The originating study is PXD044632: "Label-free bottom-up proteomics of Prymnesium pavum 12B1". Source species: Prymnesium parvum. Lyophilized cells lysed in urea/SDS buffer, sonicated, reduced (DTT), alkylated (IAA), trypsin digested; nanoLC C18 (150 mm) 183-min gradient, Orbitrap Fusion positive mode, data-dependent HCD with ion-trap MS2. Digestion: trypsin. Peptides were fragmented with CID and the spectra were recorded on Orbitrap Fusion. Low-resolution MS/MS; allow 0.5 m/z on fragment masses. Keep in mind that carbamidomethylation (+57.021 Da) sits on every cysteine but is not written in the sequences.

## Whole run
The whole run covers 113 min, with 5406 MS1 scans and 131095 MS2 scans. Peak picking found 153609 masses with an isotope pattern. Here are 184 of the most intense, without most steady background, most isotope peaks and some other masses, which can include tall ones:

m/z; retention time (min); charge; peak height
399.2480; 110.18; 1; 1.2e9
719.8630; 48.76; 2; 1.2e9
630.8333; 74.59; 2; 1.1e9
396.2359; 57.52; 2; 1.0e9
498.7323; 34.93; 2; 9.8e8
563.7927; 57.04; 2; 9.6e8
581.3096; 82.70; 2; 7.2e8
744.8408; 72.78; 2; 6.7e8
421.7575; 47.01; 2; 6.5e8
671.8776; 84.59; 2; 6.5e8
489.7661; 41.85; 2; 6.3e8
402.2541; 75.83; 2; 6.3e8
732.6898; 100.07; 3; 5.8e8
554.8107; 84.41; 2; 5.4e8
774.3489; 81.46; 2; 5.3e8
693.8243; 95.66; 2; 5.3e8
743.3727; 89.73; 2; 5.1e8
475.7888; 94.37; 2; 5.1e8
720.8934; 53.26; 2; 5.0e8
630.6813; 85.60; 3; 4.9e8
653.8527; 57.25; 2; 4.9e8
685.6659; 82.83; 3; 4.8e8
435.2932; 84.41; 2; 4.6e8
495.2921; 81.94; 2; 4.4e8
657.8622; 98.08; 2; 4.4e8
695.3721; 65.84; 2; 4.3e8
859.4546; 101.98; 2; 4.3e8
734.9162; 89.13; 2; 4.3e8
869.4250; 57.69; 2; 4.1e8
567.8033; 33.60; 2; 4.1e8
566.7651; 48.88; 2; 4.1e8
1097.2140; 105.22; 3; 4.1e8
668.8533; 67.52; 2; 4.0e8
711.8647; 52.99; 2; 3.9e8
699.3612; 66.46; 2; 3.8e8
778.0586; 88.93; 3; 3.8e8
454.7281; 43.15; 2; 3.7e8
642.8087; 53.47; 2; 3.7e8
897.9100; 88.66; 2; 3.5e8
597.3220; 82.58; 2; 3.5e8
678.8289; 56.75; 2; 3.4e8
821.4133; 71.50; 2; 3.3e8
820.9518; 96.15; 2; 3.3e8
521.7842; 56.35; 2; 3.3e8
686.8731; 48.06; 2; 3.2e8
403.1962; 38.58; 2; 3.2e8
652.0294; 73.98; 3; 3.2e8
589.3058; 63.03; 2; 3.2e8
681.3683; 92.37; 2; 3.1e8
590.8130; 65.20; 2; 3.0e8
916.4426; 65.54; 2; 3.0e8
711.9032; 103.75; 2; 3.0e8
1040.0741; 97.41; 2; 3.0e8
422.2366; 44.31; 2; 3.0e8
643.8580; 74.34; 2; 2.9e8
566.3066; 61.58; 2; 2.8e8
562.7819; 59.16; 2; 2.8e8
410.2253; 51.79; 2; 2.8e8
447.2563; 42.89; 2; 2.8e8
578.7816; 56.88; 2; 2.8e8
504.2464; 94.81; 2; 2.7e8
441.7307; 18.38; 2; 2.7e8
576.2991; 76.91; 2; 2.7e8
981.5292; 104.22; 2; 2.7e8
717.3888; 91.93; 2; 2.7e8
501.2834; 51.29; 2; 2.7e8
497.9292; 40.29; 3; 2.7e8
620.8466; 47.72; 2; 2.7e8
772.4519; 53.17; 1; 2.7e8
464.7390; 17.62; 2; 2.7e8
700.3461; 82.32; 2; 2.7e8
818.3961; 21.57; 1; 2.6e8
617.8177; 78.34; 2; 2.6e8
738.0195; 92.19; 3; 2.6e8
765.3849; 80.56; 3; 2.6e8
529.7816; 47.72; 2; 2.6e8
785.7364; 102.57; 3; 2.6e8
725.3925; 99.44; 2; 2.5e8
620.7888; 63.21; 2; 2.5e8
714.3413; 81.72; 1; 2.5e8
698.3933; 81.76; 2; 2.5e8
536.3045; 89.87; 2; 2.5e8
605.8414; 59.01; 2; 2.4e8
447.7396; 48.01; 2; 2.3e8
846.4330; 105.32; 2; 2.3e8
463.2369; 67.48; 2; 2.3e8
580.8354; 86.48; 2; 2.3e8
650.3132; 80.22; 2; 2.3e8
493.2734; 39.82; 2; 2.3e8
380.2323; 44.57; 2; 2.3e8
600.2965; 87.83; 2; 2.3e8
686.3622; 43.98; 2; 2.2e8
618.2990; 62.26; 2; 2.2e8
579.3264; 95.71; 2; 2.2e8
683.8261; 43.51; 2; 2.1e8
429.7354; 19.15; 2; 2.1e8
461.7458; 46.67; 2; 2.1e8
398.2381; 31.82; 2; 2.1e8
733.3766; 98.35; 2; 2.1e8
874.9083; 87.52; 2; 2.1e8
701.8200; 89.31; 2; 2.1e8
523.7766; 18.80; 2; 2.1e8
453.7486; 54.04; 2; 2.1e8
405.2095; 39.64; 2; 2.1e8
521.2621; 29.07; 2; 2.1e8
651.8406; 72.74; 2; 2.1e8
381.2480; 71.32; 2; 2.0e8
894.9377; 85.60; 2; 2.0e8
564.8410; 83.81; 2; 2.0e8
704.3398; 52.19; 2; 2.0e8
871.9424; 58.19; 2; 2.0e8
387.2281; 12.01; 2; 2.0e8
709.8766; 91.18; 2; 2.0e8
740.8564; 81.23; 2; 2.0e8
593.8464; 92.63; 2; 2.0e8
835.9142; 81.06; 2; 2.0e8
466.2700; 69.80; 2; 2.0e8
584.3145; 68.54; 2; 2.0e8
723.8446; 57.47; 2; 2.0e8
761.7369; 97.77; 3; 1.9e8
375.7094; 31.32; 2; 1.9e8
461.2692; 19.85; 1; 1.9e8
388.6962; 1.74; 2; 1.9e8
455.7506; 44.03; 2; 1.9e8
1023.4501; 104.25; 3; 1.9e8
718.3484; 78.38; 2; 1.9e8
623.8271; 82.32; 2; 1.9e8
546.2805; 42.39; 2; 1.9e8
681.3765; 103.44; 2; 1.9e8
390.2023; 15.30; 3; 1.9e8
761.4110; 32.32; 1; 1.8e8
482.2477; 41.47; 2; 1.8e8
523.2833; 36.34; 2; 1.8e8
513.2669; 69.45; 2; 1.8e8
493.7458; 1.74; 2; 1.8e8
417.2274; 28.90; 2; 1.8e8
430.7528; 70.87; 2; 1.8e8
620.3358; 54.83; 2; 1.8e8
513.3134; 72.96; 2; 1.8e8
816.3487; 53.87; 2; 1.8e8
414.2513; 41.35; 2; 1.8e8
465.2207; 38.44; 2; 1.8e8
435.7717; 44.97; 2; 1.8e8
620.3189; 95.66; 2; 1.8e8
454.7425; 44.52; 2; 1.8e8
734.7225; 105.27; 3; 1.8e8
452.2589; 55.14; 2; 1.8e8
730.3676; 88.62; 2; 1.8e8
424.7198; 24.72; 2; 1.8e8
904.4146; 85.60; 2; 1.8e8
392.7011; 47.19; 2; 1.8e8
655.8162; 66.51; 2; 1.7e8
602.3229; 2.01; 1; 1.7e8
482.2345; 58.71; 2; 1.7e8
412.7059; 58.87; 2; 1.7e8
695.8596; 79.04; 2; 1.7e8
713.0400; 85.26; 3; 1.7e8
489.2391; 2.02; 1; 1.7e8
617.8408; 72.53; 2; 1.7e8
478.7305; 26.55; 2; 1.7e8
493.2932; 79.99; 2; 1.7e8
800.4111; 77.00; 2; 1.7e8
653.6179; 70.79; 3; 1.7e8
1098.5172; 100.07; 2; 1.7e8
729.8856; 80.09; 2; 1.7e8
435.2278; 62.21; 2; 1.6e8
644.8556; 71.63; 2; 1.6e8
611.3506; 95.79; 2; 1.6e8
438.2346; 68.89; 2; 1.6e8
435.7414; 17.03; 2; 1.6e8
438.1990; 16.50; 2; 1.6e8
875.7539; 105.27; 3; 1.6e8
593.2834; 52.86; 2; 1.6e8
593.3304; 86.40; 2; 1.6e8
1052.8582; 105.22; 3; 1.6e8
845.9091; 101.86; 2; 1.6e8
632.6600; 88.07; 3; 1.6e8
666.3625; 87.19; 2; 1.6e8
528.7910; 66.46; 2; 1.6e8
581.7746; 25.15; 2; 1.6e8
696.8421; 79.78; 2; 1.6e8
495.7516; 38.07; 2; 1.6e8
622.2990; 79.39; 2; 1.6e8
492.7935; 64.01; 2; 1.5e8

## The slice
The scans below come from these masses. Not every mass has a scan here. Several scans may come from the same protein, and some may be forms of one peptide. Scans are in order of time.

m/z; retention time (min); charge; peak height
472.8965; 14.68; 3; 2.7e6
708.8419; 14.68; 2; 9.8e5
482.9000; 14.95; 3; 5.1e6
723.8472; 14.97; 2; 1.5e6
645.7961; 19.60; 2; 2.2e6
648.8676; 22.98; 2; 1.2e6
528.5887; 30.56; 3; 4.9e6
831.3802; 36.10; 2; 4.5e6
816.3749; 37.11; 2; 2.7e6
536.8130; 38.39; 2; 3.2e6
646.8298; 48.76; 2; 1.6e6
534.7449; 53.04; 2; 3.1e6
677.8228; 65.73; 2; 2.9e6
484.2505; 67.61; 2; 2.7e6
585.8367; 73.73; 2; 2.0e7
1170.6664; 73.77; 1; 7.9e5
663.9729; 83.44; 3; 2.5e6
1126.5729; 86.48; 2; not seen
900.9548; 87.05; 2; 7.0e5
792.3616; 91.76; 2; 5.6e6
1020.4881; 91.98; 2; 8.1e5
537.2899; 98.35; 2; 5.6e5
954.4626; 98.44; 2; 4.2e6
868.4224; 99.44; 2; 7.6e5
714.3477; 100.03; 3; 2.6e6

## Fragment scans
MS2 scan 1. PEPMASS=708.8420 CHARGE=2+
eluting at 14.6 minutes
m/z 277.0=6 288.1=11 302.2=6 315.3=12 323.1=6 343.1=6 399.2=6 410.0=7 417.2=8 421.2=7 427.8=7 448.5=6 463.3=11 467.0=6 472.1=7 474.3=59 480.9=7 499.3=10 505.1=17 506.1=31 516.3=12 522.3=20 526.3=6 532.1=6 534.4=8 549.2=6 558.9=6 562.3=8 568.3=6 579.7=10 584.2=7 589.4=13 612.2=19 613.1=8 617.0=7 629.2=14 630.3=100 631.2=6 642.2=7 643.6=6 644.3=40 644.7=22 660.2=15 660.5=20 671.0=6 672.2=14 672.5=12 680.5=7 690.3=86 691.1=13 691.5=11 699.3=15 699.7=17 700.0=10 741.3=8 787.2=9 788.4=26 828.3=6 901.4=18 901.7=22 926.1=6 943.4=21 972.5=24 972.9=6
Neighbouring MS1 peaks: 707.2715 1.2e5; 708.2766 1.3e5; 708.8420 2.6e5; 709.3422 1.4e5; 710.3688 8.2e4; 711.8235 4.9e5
Interpretation: GSNDAALQADGGGKR
Confidence in the match: 99%
Protein: Uncharacterized protein (AB1Y20_011608, A0AB34IHX1)
Annotated peaks: 399.2: y4-H2O; 417.2: y4 or a5; 474.3: y5; 499.3: b6-NH3; 516.3: b6; 522.3: y11++; 589.4: y6; 612.2: b7-NH3; 613.1: b7-NH3 isotope; 629.2: b7; 660.5: y7; 680.5: y14++; 700.0: p-H2O++; 788.4: y8; 828.3: b9; 901.7: y9; 943.4: b10; 972.5: y10

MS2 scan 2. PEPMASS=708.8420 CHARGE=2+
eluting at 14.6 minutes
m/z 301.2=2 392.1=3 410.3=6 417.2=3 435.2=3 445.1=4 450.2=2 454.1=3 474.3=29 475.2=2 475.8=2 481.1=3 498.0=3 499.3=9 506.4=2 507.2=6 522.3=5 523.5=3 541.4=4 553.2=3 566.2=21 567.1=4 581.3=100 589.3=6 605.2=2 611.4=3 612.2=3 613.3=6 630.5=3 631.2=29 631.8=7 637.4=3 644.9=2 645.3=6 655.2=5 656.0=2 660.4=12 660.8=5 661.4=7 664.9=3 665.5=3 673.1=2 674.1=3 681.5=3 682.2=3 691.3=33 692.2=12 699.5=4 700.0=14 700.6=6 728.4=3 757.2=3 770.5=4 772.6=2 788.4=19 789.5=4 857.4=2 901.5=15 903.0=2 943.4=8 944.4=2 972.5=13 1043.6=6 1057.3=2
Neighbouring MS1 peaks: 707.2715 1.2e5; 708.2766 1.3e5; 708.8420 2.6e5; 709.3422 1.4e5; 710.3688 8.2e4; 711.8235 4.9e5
The same precursor as scan 1 and at about the same time. Shared peaks include that scan's b10, y5, y6, y7, y8, y9 and y10.
Interpretation: GSNDAALQADGGGKR
Confidence in the match: 99%
Protein: Uncharacterized protein (AB1Y20_011608, A0AB34IHX1)
Annotated peaks: 445.1: b5; 474.3: y5; 475.2: y5 isotope; 499.3: b6-NH3; 589.3: y6; 611.4: b7-H2O; 660.4: y7; 700.0: p-H2O++; 788.4: y8; 789.5: y8 isotope; 901.5: y9; 943.4: b10; 944.4: b10 isotope; 972.5: y10; 1043.6: y11

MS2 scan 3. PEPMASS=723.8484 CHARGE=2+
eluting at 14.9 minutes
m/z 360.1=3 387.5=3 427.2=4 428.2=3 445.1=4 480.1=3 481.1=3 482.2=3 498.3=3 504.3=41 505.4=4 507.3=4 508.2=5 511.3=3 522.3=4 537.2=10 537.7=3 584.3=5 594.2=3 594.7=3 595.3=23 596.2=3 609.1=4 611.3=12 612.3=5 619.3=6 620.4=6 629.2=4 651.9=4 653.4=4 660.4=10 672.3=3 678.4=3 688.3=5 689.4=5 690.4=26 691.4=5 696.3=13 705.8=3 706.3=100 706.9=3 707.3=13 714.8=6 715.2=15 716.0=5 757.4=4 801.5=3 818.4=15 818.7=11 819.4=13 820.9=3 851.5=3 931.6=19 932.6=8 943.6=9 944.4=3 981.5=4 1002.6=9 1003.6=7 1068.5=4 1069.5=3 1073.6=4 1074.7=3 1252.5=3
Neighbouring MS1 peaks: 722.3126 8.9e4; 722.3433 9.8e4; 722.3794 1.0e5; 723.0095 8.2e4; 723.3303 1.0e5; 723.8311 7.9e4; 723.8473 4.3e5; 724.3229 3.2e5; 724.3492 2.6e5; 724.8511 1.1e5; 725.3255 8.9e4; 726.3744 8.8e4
Interpretation: GSNDAALQADGSGKR
Confidence in the match: 99%
Protein: Uncharacterized protein (AB1Y20_011608, A0AB34IHX1)
Annotated peaks: 427.2: b5-H2O; 498.3: b6-H2O; 504.3: y5; 505.4: y5 isotope; 537.2: y11++; 611.3: b7-H2O; 619.3: y6; 651.9: y13++; 690.4: y7; 691.4: y7 isotope; 715.2: p-H2O++; 757.4: b8; 801.5: y8-NH3; 818.4: y8; 931.6: y9; 932.6: y9 isotope; 943.6: b10; 944.4: b10 isotope; 1002.6: y10; 1003.6: y10 isotope; 1073.6: y11; 1074.7: y11 isotope

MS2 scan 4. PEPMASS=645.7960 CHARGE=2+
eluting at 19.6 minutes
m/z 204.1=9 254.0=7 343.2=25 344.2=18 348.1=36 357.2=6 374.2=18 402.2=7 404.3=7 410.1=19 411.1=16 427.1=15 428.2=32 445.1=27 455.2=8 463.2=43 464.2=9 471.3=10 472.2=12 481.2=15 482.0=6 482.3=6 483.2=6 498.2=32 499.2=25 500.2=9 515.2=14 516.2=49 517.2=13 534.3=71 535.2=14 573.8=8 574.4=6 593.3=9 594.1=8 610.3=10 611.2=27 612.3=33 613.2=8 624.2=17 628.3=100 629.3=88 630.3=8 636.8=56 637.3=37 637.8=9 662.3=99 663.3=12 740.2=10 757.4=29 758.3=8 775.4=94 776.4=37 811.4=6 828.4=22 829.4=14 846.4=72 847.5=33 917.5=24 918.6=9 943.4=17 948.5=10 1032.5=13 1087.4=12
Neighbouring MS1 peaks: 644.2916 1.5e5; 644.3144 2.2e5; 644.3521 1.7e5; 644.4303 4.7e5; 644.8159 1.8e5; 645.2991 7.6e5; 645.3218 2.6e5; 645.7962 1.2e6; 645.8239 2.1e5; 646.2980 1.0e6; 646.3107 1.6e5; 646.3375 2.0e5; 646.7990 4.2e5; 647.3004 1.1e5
Compared with scan 3, this peptide measures about 156.10 Da lighter. Shared peaks include scan 3's b8 and b10. Moved by the same mass: scan 3's y5 to 348.1 (y4 here), y6 to 463.2 (y5 here), y7 to 534.3 (y6 here), y8 to 662.3 (y7 here), y9 to 775.4 (y8 here).
Interpretation: GSNDAALQADGSGK
Confidence in the match: 99%
Protein: Uncharacterized protein (AB1Y20_011608, A0AB34IHX1)
Annotated peaks: 204.1: y2; 348.1: y4; 357.2: b4-NH3; 374.2: b4; 427.1: b5-H2O; 428.2: b5-NH3; 445.1: b5; 463.2: y5; 464.2: y5 isotope; 498.2: b6-H2O; 516.2: b6; 534.3: y6; 535.2: y6 isotope; 573.8: y12++; 611.2: b7-H2O; 612.3: b7-NH3; 613.2: b7-NH3 isotope; 636.8: p-H2O++; 662.3: y7; 663.3: y7 isotope; 740.2: b8-NH3; 757.4: b8; 758.3: b8 isotope; 775.4: y8; 776.4: y8 isotope; 811.4: b9-NH3; 828.4: b9; 846.4: y9; 847.5: y9 isotope; 917.5: y10; 918.6: y10 isotope; 943.4: b10; 1032.5: y11; 1087.4: b12

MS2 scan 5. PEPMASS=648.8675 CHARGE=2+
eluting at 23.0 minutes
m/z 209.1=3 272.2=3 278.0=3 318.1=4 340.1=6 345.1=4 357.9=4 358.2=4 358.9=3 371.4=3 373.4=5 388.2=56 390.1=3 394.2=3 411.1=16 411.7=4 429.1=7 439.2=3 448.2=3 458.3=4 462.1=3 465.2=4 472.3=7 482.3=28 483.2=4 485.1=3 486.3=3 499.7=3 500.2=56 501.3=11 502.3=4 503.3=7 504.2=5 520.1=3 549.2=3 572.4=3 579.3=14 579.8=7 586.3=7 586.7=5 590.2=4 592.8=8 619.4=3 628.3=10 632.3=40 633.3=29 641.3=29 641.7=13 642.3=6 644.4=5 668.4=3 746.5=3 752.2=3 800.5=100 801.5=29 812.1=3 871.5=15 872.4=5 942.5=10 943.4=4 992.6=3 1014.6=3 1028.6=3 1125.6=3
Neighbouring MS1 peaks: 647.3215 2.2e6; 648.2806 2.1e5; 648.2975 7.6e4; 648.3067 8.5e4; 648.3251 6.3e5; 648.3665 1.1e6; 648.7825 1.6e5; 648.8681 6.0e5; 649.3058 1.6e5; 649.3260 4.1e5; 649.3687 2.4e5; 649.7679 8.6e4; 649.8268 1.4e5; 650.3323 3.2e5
Interpretation: none found

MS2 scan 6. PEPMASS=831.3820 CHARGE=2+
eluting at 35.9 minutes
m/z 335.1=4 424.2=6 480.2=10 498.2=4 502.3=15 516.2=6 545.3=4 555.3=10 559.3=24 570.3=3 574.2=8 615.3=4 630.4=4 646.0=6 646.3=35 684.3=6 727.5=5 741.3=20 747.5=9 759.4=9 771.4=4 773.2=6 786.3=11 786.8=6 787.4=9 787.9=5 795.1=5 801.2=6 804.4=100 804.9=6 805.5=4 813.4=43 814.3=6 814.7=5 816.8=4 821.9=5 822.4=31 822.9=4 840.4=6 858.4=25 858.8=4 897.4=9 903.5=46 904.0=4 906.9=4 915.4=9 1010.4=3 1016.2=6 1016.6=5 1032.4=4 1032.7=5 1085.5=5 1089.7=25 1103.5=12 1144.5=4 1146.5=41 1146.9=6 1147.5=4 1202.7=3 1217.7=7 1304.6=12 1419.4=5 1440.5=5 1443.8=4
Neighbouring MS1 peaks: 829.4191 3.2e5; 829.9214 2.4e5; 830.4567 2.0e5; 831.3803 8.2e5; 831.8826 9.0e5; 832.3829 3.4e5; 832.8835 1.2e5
Interpretation: ELDSAGGEVGTSGPNSGK
Confidence in the match: 99%
Protein: Uncharacterized protein (AB1Y20_011608, A0AB34IHX1)
Annotated peaks: 498.2: b5-H2O; 502.3: y5; 516.2: b5; 555.3: b6-H2O; 559.3: y6; 574.2: y13++; 630.4: b7; 646.3: y7; 741.3: b8-H2O; 747.5: y8; 759.4: b8; 804.4: y9; 822.4: p-H2O++; 840.4: b9-H2O; 858.4: b9; 897.4: b10-H2O; 903.5: y10; 915.4: b10; 1016.6: b11; 1085.5: b12-H2O; 1089.7: y12; 1103.5: b12; 1146.5: y13; 1217.7: y14; 1304.6: y15

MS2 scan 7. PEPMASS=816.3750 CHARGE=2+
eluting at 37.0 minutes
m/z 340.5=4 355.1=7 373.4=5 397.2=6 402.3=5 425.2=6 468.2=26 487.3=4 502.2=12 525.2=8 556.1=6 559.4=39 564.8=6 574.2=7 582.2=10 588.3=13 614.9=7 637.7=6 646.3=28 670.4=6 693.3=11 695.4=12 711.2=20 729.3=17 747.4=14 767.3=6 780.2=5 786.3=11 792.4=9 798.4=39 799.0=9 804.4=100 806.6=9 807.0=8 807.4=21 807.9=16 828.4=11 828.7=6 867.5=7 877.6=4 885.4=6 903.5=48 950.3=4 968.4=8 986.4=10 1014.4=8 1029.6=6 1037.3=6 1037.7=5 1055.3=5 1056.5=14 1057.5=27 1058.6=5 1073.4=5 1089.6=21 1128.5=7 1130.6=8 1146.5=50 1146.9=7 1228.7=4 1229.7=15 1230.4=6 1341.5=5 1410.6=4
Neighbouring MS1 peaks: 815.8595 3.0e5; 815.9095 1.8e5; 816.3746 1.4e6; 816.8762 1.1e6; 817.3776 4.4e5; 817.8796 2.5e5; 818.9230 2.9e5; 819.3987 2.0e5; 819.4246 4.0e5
Interpretation: ELDGAGGEVGTSGPNSGK
Confidence in the match: 99%
Protein: Uncharacterized protein (AB1Y20_011608, A0AB34IHX1)
Annotated peaks: 397.2: b4-H2O; 468.2: b5-H2O; 502.2: y5; 525.2: b6-H2O; 559.4: y6; 582.2: b7-H2O; 646.3: y7; 695.4: y16++; 711.2: b8-H2O; 729.3: b8; 747.4: y8; 786.3: y9-H2O; 804.4: y9; 807.4: p-H2O++; 828.4: b9; 867.5: b10-H2O; 903.5: y10; 968.4: b11-H2O; 986.4: b11; 1014.4: y11-H2O; 1073.4: b12; 1089.6: y12; 1128.5: y13-H2O; 1130.6: b13; 1146.5: y13; 1341.5: b15; 1410.6: b16-H2O

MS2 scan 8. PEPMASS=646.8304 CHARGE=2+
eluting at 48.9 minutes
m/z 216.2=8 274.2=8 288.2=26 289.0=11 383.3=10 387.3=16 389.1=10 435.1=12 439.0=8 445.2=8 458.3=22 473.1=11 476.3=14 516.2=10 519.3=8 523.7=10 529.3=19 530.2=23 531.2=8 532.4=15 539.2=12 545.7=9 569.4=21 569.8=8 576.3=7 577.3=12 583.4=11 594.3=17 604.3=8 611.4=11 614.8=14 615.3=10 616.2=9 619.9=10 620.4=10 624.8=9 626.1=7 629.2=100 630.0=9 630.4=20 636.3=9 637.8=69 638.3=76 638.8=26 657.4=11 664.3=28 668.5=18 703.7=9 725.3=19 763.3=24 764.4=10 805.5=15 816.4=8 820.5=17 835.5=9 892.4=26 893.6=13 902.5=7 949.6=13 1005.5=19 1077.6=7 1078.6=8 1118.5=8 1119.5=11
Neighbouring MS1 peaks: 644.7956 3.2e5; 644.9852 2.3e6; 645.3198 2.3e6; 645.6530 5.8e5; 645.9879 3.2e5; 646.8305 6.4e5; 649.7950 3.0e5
Interpretation: TNQEYQAAVLR
Confidence in the match: 99%
Protein: Thioredoxin domain-containing protein (AB1Y20_006812, A0AB34IYR4)
Annotated peaks: 216.2: b2; 288.2: y2; 387.3: y3; 445.2: a4; 458.3: y4; 473.1: b4; 529.3: y5; 636.3: b5; 638.3: p-H2O++; 657.4: y6; 820.5: y7; 835.5: b7; 949.6: y8; 1005.5: b9; 1077.6: y9; 1118.5: b10

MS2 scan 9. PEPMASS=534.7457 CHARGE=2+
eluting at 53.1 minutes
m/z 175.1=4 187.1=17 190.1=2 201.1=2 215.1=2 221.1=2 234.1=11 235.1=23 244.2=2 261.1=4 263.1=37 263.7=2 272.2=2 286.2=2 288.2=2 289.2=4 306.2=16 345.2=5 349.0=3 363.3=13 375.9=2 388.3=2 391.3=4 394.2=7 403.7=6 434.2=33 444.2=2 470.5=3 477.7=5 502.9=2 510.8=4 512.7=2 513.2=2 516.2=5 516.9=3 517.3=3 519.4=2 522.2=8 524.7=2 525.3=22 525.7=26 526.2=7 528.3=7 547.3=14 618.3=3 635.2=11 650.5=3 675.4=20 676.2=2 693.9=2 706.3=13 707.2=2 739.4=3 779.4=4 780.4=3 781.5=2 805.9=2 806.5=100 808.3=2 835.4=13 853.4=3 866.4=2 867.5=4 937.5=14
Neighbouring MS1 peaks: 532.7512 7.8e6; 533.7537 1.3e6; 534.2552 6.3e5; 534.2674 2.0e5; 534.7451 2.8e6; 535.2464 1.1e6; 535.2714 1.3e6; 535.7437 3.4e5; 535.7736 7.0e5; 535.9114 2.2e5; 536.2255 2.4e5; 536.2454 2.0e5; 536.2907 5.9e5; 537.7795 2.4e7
Interpretation: MMMQIAESK
Confidence in the match: 99%
Protein: Branched-chain-amino-acid transaminase (AB1Y20_004590, A0AB34IZP2)
Annotated peaks: 234.1: y2; 235.1: a2; 263.1: b2; 345.2: y3-H2O; 363.3: y3; 394.2: b3; 403.7: y7++; 434.2: y4; 522.2: b4; 525.7: p-H2O++; 547.3: y5; 618.3: b5-NH3; 635.2: b5; 675.4: y6; 676.2: y6 isotope; 706.3: b6; 707.2: b6 isotope; 806.5: y7; 835.4: b7; 937.5: y8

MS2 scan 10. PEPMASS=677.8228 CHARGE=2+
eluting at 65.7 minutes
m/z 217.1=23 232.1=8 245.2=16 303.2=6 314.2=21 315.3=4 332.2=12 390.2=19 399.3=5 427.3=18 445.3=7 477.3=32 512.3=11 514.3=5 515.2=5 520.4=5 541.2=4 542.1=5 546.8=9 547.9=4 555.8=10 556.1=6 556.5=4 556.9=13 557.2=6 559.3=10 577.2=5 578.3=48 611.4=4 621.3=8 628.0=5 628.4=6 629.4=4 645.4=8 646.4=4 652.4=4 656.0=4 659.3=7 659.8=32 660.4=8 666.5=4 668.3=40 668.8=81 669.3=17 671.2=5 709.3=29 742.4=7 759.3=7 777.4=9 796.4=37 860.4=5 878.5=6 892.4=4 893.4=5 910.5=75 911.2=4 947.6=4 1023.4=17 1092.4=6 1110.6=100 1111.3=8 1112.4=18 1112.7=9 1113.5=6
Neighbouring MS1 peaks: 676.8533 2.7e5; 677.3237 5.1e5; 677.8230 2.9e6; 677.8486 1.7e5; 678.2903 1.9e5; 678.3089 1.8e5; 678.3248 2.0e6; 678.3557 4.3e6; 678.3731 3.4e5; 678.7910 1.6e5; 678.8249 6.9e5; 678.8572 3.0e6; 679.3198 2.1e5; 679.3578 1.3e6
Interpretation: IMSINSMTSSAGR
Confidence in the match: 99%
Protein: Major facilitator superfamily (MFS) profile domain-containing protein (AB1Y20_004001, A0AB34J8P4)
Annotated peaks: 217.1: a2; 232.1: y2; 245.2: b2; 303.2: y3; 314.2: b3-H2O; 332.2: b3; 390.2: y4; 427.3: b4-H2O; 445.3: b4; 477.3: y5; 512.3: y10++; 541.2: b5-H2O; 546.8: y11-H2O++; 555.8: y11++; 559.3: b5; 578.3: y6; 621.3: y12++; 628.4: b6-H2O; 668.8: p-H2O++; 709.3: y7; 759.3: b7-H2O; 777.4: b7; 796.4: y8; 860.4: b8-H2O; 878.5: b8; 892.4: y9-H2O; 893.4: y9-NH3; 910.5: y9; 1023.4: y10; 1092.4: y11-H2O; 1110.6: y11

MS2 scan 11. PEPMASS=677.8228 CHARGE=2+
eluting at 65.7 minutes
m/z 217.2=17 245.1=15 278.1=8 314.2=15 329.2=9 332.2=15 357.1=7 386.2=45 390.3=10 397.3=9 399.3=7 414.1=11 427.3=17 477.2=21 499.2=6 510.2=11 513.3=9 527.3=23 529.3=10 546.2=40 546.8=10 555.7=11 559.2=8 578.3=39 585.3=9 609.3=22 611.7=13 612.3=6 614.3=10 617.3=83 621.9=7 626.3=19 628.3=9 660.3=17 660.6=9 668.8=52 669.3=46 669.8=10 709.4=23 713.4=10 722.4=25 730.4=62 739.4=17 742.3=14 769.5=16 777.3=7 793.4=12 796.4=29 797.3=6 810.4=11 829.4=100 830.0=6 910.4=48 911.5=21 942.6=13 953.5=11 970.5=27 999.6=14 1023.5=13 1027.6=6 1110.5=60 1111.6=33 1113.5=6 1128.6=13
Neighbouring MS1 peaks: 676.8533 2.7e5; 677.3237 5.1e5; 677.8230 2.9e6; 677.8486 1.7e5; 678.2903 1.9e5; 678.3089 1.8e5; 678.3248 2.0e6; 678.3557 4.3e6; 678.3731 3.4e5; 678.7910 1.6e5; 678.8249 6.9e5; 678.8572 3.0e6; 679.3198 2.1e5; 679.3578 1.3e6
Same precursor as scan 10 and at about the same time. The peaks in common include scan 10's y5, y6, y7, y8, y9, y10, y11 and y11++.
Interpretation: IMSINSMTSSAGR
Confidence in the match: 99%
Protein: Major facilitator superfamily (MFS) profile domain-containing protein (AB1Y20_004001, A0AB34J8P4)
Annotated peaks: 217.2: a2; 245.1: b2; 314.2: b3-H2O; 332.2: b3; 390.3: y4; 427.3: b4-H2O; 477.2: y5; 555.7: y11++; 559.2: b5; 578.3: y6; 612.3: y12-H2O++; 628.3: b6-H2O; 668.8: p-H2O++; 709.4: y7; 777.3: b7; 796.4: y8; 797.3: y8 isotope; 910.4: y9; 911.5: y9 isotope; 1023.5: y10; 1110.5: y11; 1111.6: y11 isotope

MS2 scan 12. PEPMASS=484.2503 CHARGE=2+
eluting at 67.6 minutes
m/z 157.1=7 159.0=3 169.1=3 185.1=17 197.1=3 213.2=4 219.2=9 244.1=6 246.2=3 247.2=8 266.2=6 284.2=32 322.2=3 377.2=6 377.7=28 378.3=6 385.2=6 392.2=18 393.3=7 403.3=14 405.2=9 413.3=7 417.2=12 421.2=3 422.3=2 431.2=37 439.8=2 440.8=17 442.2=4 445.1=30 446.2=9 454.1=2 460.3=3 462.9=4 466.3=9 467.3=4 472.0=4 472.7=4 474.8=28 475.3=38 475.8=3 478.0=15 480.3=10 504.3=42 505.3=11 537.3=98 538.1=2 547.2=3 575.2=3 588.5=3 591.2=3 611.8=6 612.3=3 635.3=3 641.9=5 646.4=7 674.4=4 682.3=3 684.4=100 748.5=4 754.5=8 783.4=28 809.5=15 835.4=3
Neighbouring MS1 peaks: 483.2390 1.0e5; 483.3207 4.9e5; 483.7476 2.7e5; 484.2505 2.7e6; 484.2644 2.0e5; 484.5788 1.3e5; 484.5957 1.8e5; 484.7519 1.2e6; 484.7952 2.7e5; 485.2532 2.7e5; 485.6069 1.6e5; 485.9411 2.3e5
Interpretation: SPVFGSFAR
Confidence in the match: 99%
Protein: glutathione dehydrogenase (ascorbate) (AB1Y20_014569, A0AB34IDT4)
Annotated peaks: 185.1: b2; 246.2: y2; 266.2: b3-H2O; 284.2: b3; 392.2: y7++; 393.3: y3; 403.3: a4; 413.3: b4-H2O; 431.2: b4; 440.8: y8++; 460.3: a5; 475.3: p-H2O++; 480.3: y4; 537.3: y5; 538.1: y5 isotope; 684.4: y6; 783.4: y7

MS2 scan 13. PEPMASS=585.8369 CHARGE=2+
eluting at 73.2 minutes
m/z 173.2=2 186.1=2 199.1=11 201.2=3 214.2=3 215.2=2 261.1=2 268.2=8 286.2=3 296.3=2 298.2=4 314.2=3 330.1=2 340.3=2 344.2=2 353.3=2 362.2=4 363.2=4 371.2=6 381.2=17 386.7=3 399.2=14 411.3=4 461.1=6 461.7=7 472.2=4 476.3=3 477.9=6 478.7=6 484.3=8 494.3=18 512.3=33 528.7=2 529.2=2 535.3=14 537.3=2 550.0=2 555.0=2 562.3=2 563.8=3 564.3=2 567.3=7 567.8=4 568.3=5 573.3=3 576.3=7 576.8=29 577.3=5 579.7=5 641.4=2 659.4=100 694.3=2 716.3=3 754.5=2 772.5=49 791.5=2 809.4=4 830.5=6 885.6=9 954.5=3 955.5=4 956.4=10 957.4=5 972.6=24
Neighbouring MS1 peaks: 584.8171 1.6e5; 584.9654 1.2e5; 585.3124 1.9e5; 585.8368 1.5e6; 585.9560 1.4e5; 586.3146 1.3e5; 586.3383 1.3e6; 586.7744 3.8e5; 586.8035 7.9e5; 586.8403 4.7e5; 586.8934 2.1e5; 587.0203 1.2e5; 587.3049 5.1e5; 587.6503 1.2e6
Interpretation: TPSILPSITNK
Confidence in the match: 99%
Protein: Branched-chain-amino-acid transaminase (AB1Y20_004590, A0AB34IZP2)
Annotated peaks: 199.1: b2; 261.1: y2; 268.2: b3-H2O; 286.2: b3; 344.2: y3-H2O; 362.2: y3; 371.2: a4; 381.2: b4-H2O; 386.7: y7++; 399.2: b4; 494.3: b5-H2O; 512.3: b5; 535.3: y10++; 562.3: y5; 576.8: p-H2O++; 641.4: y6-H2O; 659.4: y6; 754.5: y7-H2O; 772.5: y7; 791.5: b8-H2O; 809.4: b8; 885.6: y8; 954.5: y9-H2O; 972.6: y9

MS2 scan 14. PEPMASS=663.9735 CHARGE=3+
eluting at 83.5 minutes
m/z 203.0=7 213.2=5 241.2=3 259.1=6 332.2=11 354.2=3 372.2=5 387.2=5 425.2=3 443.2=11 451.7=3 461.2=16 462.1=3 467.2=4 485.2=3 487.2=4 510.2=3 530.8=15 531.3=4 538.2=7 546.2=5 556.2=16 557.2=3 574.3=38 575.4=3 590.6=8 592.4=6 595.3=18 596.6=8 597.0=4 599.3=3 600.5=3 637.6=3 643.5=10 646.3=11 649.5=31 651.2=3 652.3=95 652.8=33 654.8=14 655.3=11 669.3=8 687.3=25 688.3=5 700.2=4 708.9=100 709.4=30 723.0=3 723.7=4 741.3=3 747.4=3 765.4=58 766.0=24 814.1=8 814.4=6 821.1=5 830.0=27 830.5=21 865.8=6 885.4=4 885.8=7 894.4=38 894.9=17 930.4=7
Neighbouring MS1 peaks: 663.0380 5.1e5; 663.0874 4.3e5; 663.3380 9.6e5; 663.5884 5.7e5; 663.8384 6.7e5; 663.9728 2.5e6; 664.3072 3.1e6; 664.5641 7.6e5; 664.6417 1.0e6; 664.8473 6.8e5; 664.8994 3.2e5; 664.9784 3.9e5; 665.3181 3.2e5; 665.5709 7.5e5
Interpretation: SDEELLNESAEFVHTNR
Confidence in the match: 99%
Protein: Major facilitator superfamily (MFS) profile domain-containing protein (AB1Y20_004001, A0AB34J8P4)
Annotated peaks: 203.0: b2; 332.2: b3; 443.2: b4-H2O; 461.2: b4; 462.1: b4 isotope; 530.8: y9++; 556.2: b5-H2O; 557.2: b5-H2O isotope; 574.3: b5; 575.4: b5 isotope; 595.3: y10++; 643.5: y11-H2O++; 652.3: y11++; 669.3: b6-H2O; 687.3: b6; 688.3: b6 isotope; 708.9: y12++; 765.4: y13++; 830.0: y14++; 894.4: y15++; 930.4: b8

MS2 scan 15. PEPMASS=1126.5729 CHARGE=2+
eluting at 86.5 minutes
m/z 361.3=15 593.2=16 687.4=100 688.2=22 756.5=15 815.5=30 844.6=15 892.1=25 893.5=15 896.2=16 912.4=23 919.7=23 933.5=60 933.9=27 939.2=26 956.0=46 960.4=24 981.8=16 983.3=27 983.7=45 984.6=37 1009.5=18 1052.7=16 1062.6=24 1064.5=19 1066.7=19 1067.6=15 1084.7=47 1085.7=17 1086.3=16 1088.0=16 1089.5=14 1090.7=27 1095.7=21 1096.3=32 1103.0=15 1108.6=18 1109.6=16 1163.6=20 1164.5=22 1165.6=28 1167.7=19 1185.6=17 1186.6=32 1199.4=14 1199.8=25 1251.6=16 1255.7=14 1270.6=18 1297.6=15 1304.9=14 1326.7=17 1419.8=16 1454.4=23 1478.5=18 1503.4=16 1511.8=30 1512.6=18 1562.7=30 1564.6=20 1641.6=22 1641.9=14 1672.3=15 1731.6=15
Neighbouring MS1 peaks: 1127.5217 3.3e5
Interpretation: LNLPTAGGSAVADTPAQPTQWR at M+1
Confidence in the match: 90%
Protein: Major facilitator superfamily (MFS) profile domain-containing protein (AB1Y20_004001, A0AB34J8P4)
Annotated peaks: 361.3: y2; 593.2: b6-NH3; 687.4: y5; 815.5: y6; 956.0: y19++; 983.7: y8; 1052.7: b12; 1066.7: y9-H2O; 1067.6: y9-H2O isotope; 1084.7: y9; 1085.7: y9 isotope; 1167.7: b13; 1199.8: y10; 1251.6: b14-NH3; 1270.6: y11; 1419.8: b16-NH3; 1641.6: y16

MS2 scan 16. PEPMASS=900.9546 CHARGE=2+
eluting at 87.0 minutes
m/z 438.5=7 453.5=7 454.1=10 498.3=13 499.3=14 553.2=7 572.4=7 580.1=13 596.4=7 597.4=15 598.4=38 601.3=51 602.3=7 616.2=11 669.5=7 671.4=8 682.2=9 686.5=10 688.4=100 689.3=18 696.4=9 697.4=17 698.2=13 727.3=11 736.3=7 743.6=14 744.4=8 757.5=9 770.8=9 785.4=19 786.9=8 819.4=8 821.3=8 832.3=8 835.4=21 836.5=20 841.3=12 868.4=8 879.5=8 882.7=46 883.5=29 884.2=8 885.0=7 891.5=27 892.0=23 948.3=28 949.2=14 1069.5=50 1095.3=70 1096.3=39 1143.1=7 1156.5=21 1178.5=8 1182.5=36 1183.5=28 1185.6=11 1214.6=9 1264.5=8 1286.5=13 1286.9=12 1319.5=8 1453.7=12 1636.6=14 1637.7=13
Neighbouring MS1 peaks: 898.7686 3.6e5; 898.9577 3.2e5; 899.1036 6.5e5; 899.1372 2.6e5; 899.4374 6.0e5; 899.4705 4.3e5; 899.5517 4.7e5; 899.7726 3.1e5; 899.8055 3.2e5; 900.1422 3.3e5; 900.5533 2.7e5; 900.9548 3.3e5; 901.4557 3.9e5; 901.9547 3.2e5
Interpretation: YPSPSLSPAGLDAAEAVR
Confidence in the match: 90%
Protein: glutathione dehydrogenase (ascorbate) (AB1Y20_014569, A0AB34IDT4)
Annotated peaks: 598.4: y6-H2O; 616.2: y6; 727.3: y15++; 819.4: y17++; 892.0: p-H2O++; 1069.5: y11; 1156.5: y12; 1185.6: b12; 1453.7: y15

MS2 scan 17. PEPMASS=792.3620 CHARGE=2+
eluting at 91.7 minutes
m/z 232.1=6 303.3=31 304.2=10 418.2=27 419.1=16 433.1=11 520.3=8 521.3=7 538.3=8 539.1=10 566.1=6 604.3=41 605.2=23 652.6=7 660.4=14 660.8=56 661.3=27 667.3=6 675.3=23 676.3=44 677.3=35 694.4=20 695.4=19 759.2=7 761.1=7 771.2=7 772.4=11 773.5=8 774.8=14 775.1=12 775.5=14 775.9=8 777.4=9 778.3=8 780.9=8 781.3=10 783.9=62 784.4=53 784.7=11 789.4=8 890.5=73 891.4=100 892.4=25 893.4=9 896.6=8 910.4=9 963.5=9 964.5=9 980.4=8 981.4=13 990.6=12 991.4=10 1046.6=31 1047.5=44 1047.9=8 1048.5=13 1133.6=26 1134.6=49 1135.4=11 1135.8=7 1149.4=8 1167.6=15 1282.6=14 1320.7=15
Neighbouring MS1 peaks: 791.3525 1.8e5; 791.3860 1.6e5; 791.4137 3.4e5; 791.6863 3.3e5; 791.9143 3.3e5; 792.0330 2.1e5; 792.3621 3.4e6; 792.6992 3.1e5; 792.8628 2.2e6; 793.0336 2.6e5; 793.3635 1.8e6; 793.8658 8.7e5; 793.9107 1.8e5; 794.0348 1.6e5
Interpretation: YTWSGVTNAWDAGR
Confidence in the match: 99%
Protein: Branched-chain-amino-acid transaminase (AB1Y20_004590, A0AB34IZP2)
Annotated peaks: 232.1: y2; 303.3: y3; 418.2: y4; 433.1: b3-H2O; 520.3: b4-H2O; 538.3: b4; 604.3: y5; 660.8: y12++; 675.3: y6; 676.3: b6-H2O; 694.4: b6; 772.4: y7-NH3; 777.4: b7-H2O; 783.9: p-H2O++; 789.4: y7; 890.5: y8; 891.4: b8-H2O; 892.4: b8-H2O isotope; 963.5: b9-NH3; 980.4: b9; 1046.6: y10; 1133.6: y11

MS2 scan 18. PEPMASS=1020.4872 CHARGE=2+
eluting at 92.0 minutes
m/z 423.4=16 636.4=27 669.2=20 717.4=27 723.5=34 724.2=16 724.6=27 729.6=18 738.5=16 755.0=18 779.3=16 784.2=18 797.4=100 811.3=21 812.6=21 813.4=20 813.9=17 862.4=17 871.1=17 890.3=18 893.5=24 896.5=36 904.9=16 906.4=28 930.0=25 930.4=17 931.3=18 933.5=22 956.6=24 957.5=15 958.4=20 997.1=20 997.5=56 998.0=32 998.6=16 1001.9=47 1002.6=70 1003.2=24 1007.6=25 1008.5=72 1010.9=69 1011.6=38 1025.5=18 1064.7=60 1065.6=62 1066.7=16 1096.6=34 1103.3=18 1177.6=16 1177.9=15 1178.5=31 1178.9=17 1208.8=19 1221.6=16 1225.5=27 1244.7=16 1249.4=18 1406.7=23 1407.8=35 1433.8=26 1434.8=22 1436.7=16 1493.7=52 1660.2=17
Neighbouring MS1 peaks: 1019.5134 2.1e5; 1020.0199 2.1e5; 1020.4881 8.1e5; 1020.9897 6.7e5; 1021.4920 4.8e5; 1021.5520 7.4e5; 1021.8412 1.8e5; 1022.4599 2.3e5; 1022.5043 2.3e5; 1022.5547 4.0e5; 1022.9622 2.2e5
Interpretation: MTLSNGPNEVTVQMDYIK
Confidence in the match: 99%
Protein: Uncharacterized protein (AB1Y20_011608, A0AB34IHX1)
Annotated peaks: 423.4: y3; 669.2: y5; 738.5: y13-H2O++; 779.3: y6-H2O; 797.4: y6; 896.5: y7; 997.5: y8; 1011.6: p-H2O++; 1025.5: b10-H2O; 1096.6: y9; 1225.5: y10 or b12-H2O; 1436.7: y12; 1493.7: y13

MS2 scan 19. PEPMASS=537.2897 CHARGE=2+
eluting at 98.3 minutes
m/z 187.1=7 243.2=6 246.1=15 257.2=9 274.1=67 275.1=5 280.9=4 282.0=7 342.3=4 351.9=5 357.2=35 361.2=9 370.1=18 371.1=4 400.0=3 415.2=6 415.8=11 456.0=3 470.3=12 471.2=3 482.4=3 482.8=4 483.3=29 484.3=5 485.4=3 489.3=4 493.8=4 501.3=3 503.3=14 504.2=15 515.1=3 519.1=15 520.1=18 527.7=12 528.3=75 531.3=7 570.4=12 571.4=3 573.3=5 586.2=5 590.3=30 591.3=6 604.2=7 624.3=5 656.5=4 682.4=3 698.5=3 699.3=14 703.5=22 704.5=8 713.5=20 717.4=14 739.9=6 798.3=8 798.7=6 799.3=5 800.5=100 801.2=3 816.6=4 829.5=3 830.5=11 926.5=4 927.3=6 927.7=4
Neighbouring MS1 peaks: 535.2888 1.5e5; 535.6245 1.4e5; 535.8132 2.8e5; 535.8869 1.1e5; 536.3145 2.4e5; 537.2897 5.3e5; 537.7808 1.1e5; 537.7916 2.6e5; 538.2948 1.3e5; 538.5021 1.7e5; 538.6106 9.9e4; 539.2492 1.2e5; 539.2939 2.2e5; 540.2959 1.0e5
Interpretation: SWSGWIPLK
Confidence in the match: 99%
Protein: C2 domain-containing protein (AB1Y20_000286, A0AB34K7P3)
Annotated peaks: 243.2: y2-NH3; 246.1: a2; 274.1: b2; 357.2: y3; 361.2: b3; 470.3: y4; 471.2: y4 isotope; 493.8: y8++; 528.3: p-H2O++; 586.2: b5-H2O; 604.2: b5; 656.5: y5; 699.3: b6-H2O; 713.5: y6; 717.4: b6; 800.5: y7

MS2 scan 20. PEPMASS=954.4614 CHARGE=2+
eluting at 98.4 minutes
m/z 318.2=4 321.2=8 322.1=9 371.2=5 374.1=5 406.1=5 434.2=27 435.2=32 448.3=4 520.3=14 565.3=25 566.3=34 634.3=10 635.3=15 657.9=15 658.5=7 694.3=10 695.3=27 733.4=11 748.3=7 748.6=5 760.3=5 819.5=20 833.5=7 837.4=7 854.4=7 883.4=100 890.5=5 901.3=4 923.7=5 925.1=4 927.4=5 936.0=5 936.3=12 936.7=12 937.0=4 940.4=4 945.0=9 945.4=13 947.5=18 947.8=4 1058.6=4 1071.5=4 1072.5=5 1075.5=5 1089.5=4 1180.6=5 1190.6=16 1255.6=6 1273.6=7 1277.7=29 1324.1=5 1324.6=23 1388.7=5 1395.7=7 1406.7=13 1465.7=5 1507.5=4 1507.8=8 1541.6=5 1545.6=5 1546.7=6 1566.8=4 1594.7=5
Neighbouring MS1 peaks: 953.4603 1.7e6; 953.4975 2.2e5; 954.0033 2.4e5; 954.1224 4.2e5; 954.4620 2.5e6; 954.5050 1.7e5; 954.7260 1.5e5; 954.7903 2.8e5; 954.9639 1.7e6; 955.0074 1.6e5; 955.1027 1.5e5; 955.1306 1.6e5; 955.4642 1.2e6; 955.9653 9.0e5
Interpretation: LSLSTESDQGAALDELMK
Confidence in the match: 99%
Protein: Major facilitator superfamily (MFS) profile domain-containing protein (AB1Y20_004001, A0AB34J8P4)
Annotated peaks: 520.3: y4; 635.3: y5; 748.3: y6; 819.5: y7; 833.5: b8; 854.4: y16++; 890.5: y8; 945.4: p-H2O++; 947.5: y9; 1058.6: y10-NH3; 1071.5: b11-H2O; 1072.5: b11-NH3; 1075.5: y10; 1089.5: b11; 1190.6: y11; 1255.6: b13-H2O; 1273.6: b13; 1277.7: y12; 1406.7: y13; 1507.8: y14; 1594.7: y15

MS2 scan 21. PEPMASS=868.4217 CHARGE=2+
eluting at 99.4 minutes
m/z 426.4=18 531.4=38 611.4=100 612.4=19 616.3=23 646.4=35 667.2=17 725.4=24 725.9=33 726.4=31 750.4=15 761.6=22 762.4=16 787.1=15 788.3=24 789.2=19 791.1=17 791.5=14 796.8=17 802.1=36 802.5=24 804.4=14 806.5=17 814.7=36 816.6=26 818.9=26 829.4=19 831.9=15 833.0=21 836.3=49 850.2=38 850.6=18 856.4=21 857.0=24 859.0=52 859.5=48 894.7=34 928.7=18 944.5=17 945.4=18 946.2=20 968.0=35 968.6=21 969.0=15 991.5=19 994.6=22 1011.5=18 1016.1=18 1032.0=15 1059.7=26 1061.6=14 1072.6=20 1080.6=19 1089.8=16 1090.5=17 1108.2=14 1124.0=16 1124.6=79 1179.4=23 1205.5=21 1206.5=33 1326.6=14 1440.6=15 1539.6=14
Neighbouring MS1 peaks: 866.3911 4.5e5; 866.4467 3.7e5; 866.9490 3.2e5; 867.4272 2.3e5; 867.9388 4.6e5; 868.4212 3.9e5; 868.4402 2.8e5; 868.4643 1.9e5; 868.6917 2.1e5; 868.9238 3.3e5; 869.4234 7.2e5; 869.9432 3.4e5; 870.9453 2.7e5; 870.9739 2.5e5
Interpretation: VPVSM(ox)FNEAVDWAVR
Confidence in the match: 99%
Protein: Branched-chain-amino-acid transaminase (AB1Y20_004590, A0AB34IZP2)
Annotated peaks: 531.4: y4; 646.4: y5; 791.5: b7; 816.6: y7; 818.9: y14++; 859.0: p-H2O++; 945.4: y8; 991.5: b9; 1059.7: y9; 1072.6: b10-H2O; 1090.5: b10; 1205.5: b11; 1206.5: y10; 1440.6: y12; 1539.6: y13

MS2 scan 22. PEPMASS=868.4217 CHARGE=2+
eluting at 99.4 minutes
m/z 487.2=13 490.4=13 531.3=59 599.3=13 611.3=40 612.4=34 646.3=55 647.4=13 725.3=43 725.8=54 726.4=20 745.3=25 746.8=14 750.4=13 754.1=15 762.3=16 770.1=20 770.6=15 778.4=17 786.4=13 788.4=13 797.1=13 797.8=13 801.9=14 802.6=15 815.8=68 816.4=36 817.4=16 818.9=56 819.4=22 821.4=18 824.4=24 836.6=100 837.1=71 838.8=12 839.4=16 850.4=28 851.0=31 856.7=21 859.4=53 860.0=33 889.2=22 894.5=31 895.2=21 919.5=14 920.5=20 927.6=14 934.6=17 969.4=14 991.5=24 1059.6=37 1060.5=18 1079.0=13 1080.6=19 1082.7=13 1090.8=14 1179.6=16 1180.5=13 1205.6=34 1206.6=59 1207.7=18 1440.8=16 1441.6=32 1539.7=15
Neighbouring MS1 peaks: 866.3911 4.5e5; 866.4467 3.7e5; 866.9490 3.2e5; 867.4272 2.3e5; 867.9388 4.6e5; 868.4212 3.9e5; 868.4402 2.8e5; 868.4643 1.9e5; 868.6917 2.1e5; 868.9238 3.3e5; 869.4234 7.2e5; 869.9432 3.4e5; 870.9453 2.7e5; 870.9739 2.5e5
Same precursor as scan 21 and at about the same time. Shared peaks include scan 21's y4, y5, y7, y9, y10, y12, y13 and y14++.
Interpretation: VPVSM(ox)FNEAVDWAVR
Confidence in the match: 99%
Protein: Branched-chain-amino-acid transaminase (AB1Y20_004590, A0AB34IZP2)
Annotated peaks: 531.3: y4; 646.3: y5; 647.4: y5 isotope; 745.3: y6; 770.6: y13++; 816.4: y7; 817.4: y7 isotope; 818.9: y14++; 859.4: p-H2O++; 920.5: b8; 991.5: b9; 1059.6: y9; 1060.5: y9 isotope; 1205.6: b11; 1206.6: y10; 1207.7: y10 isotope; 1440.8: y12; 1539.7: y13

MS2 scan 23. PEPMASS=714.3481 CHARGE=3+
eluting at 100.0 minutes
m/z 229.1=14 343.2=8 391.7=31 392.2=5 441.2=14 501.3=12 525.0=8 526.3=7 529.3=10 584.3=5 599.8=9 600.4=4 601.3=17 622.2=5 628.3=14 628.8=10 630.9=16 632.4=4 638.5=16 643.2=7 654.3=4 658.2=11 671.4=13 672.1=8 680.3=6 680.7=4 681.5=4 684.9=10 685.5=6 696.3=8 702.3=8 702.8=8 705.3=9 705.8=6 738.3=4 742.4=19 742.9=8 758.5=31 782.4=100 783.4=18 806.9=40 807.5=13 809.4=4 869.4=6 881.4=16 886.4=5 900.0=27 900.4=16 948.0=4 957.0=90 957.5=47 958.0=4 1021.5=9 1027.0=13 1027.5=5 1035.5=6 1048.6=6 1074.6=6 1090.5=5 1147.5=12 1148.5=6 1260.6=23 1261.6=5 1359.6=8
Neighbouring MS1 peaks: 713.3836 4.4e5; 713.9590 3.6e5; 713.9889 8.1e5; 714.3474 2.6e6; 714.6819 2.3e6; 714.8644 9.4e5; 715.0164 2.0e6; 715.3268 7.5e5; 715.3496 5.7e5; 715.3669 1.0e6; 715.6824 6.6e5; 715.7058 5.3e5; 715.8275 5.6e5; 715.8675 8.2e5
Interpretation: VENWEDLGFGIVPTNGHTR
Confidence in the match: 99%
Protein: Branched-chain-amino-acid transaminase (AB1Y20_004590, A0AB34IZP2)
Annotated peaks: 229.1: b2; 343.2: b3; 391.7: y7++; 441.2: y8++; 501.3: a4; 526.3: y10++; 529.3: b4; 584.3: y5; 599.8: y11++; 628.3: y12++; 630.9: b11++; 638.5: y17+++; 658.2: b5; 671.4: b12-H2O++; 680.3: b12++; 684.9: y13++; 742.4: y14++; 782.4: y7; 783.4: y7 isotope; 806.9: y15++; 869.4: b7-NH3; 881.4: y8; 886.4: b7; 900.0: y16++; 948.0: y17-H2O++; 957.0: y17++; 1021.5: y18++; 1090.5: b9; 1147.5: b10; 1148.5: b10 isotope; 1260.6: b11; 1261.6: b11 isotope; 1359.6: b12

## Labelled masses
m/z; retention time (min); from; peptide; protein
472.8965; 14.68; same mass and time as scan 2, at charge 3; GSNDAALQADGGGKR; Uncharacterized protein (A0AB34IHX1)
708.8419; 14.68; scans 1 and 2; GSNDAALQADGGGKR; Uncharacterized protein (A0AB34IHX1)
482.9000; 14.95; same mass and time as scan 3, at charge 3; GSNDAALQADGSGKR; Uncharacterized protein (A0AB34IHX1)
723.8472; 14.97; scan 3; GSNDAALQADGSGKR; Uncharacterized protein (A0AB34IHX1)
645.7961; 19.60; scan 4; GSNDAALQADGSGK; Uncharacterized protein (A0AB34IHX1)
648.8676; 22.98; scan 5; no label; -
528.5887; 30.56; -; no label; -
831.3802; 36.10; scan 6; ELDSAGGEVGTSGPNSGK; Uncharacterized protein (A0AB34IHX1)
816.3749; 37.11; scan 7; ELDGAGGEVGTSGPNSGK; Uncharacterized protein (A0AB34IHX1)
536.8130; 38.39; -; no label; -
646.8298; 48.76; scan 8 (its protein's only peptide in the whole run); TNQEYQAAVLR; Thioredoxin domain-containing protein (A0AB34IYR4) (rests on one peptide)
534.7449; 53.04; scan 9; MMMQIAESK; Branched-chain-amino-acid transaminase (A0AB34IZP2)
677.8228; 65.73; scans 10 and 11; IMSINSMTSSAGR; Major facilitator superfamily (MFS) profile domain-containing protein (A0AB34J8P4)
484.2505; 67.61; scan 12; SPVFGSFAR; glutathione dehydrogenase (ascorbate) (A0AB34IDT4)
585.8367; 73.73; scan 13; TPSILPSITNK; Branched-chain-amino-acid transaminase (A0AB34IZP2)
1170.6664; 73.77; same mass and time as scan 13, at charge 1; TPSILPSITNK; Branched-chain-amino-acid transaminase (A0AB34IZP2)
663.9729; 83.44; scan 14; SDEELLNESAEFVHTNR; Major facilitator superfamily (MFS) profile domain-containing protein (A0AB34J8P4)
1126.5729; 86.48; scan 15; LNLPTAGGSAVADTPAQPTQWR at M+1; Major facilitator superfamily (MFS) profile domain-containing protein (A0AB34J8P4)
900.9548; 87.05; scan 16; YPSPSLSPAGLDAAEAVR; glutathione dehydrogenase (ascorbate) (A0AB34IDT4)
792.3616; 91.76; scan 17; YTWSGVTNAWDAGR; Branched-chain-amino-acid transaminase (A0AB34IZP2)
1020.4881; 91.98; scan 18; MTLSNGPNEVTVQMDYIK; Uncharacterized protein (A0AB34IHX1)
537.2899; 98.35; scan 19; SWSGWIPLK; C2 domain-containing protein (A0AB34K7P3)
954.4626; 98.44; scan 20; LSLSTESDQGAALDELMK; Major facilitator superfamily (MFS) profile domain-containing protein (A0AB34J8P4)
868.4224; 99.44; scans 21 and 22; VPVSM(ox)FNEAVDWAVR; Branched-chain-amino-acid transaminase (A0AB34IZP2)
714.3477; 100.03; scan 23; VENWEDLGFGIVPTNGHTR; Branched-chain-amino-acid transaminase (A0AB34IZP2)

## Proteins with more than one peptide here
- Scans 1, 2, 3, 4, 6, 7 and 18: 6 peptides of Uncharacterized protein (AB1Y20_011608, A0AB34IHX1). These scans cover residues 1-36, 143-157, 254-271 and 378-392 of its 813 residues.
- Scans 9, 13, 17, 21, 22 and 23: 5 peptides of Branched-chain-amino-acid transaminase (AB1Y20_004590, A0AB34IZP2). These scans cover residues 57-89, 149-163 and 296-315 of its 392 residues.
- Scans 10, 11, 14, 15 and 20: 4 peptides of Major facilitator superfamily (MFS) profile domain-containing protein (AB1Y20_004001, A0AB34J8P4). These scans cover residues 203-224, 355-367, 425-442 and 480-496 of its 504 residues.
- Scans 12 and 16: 2 peptides of glutathione dehydrogenase (ascorbate) (AB1Y20_014569, A0AB34IDT4). These scans cover residues 93-119 of its 240 residues.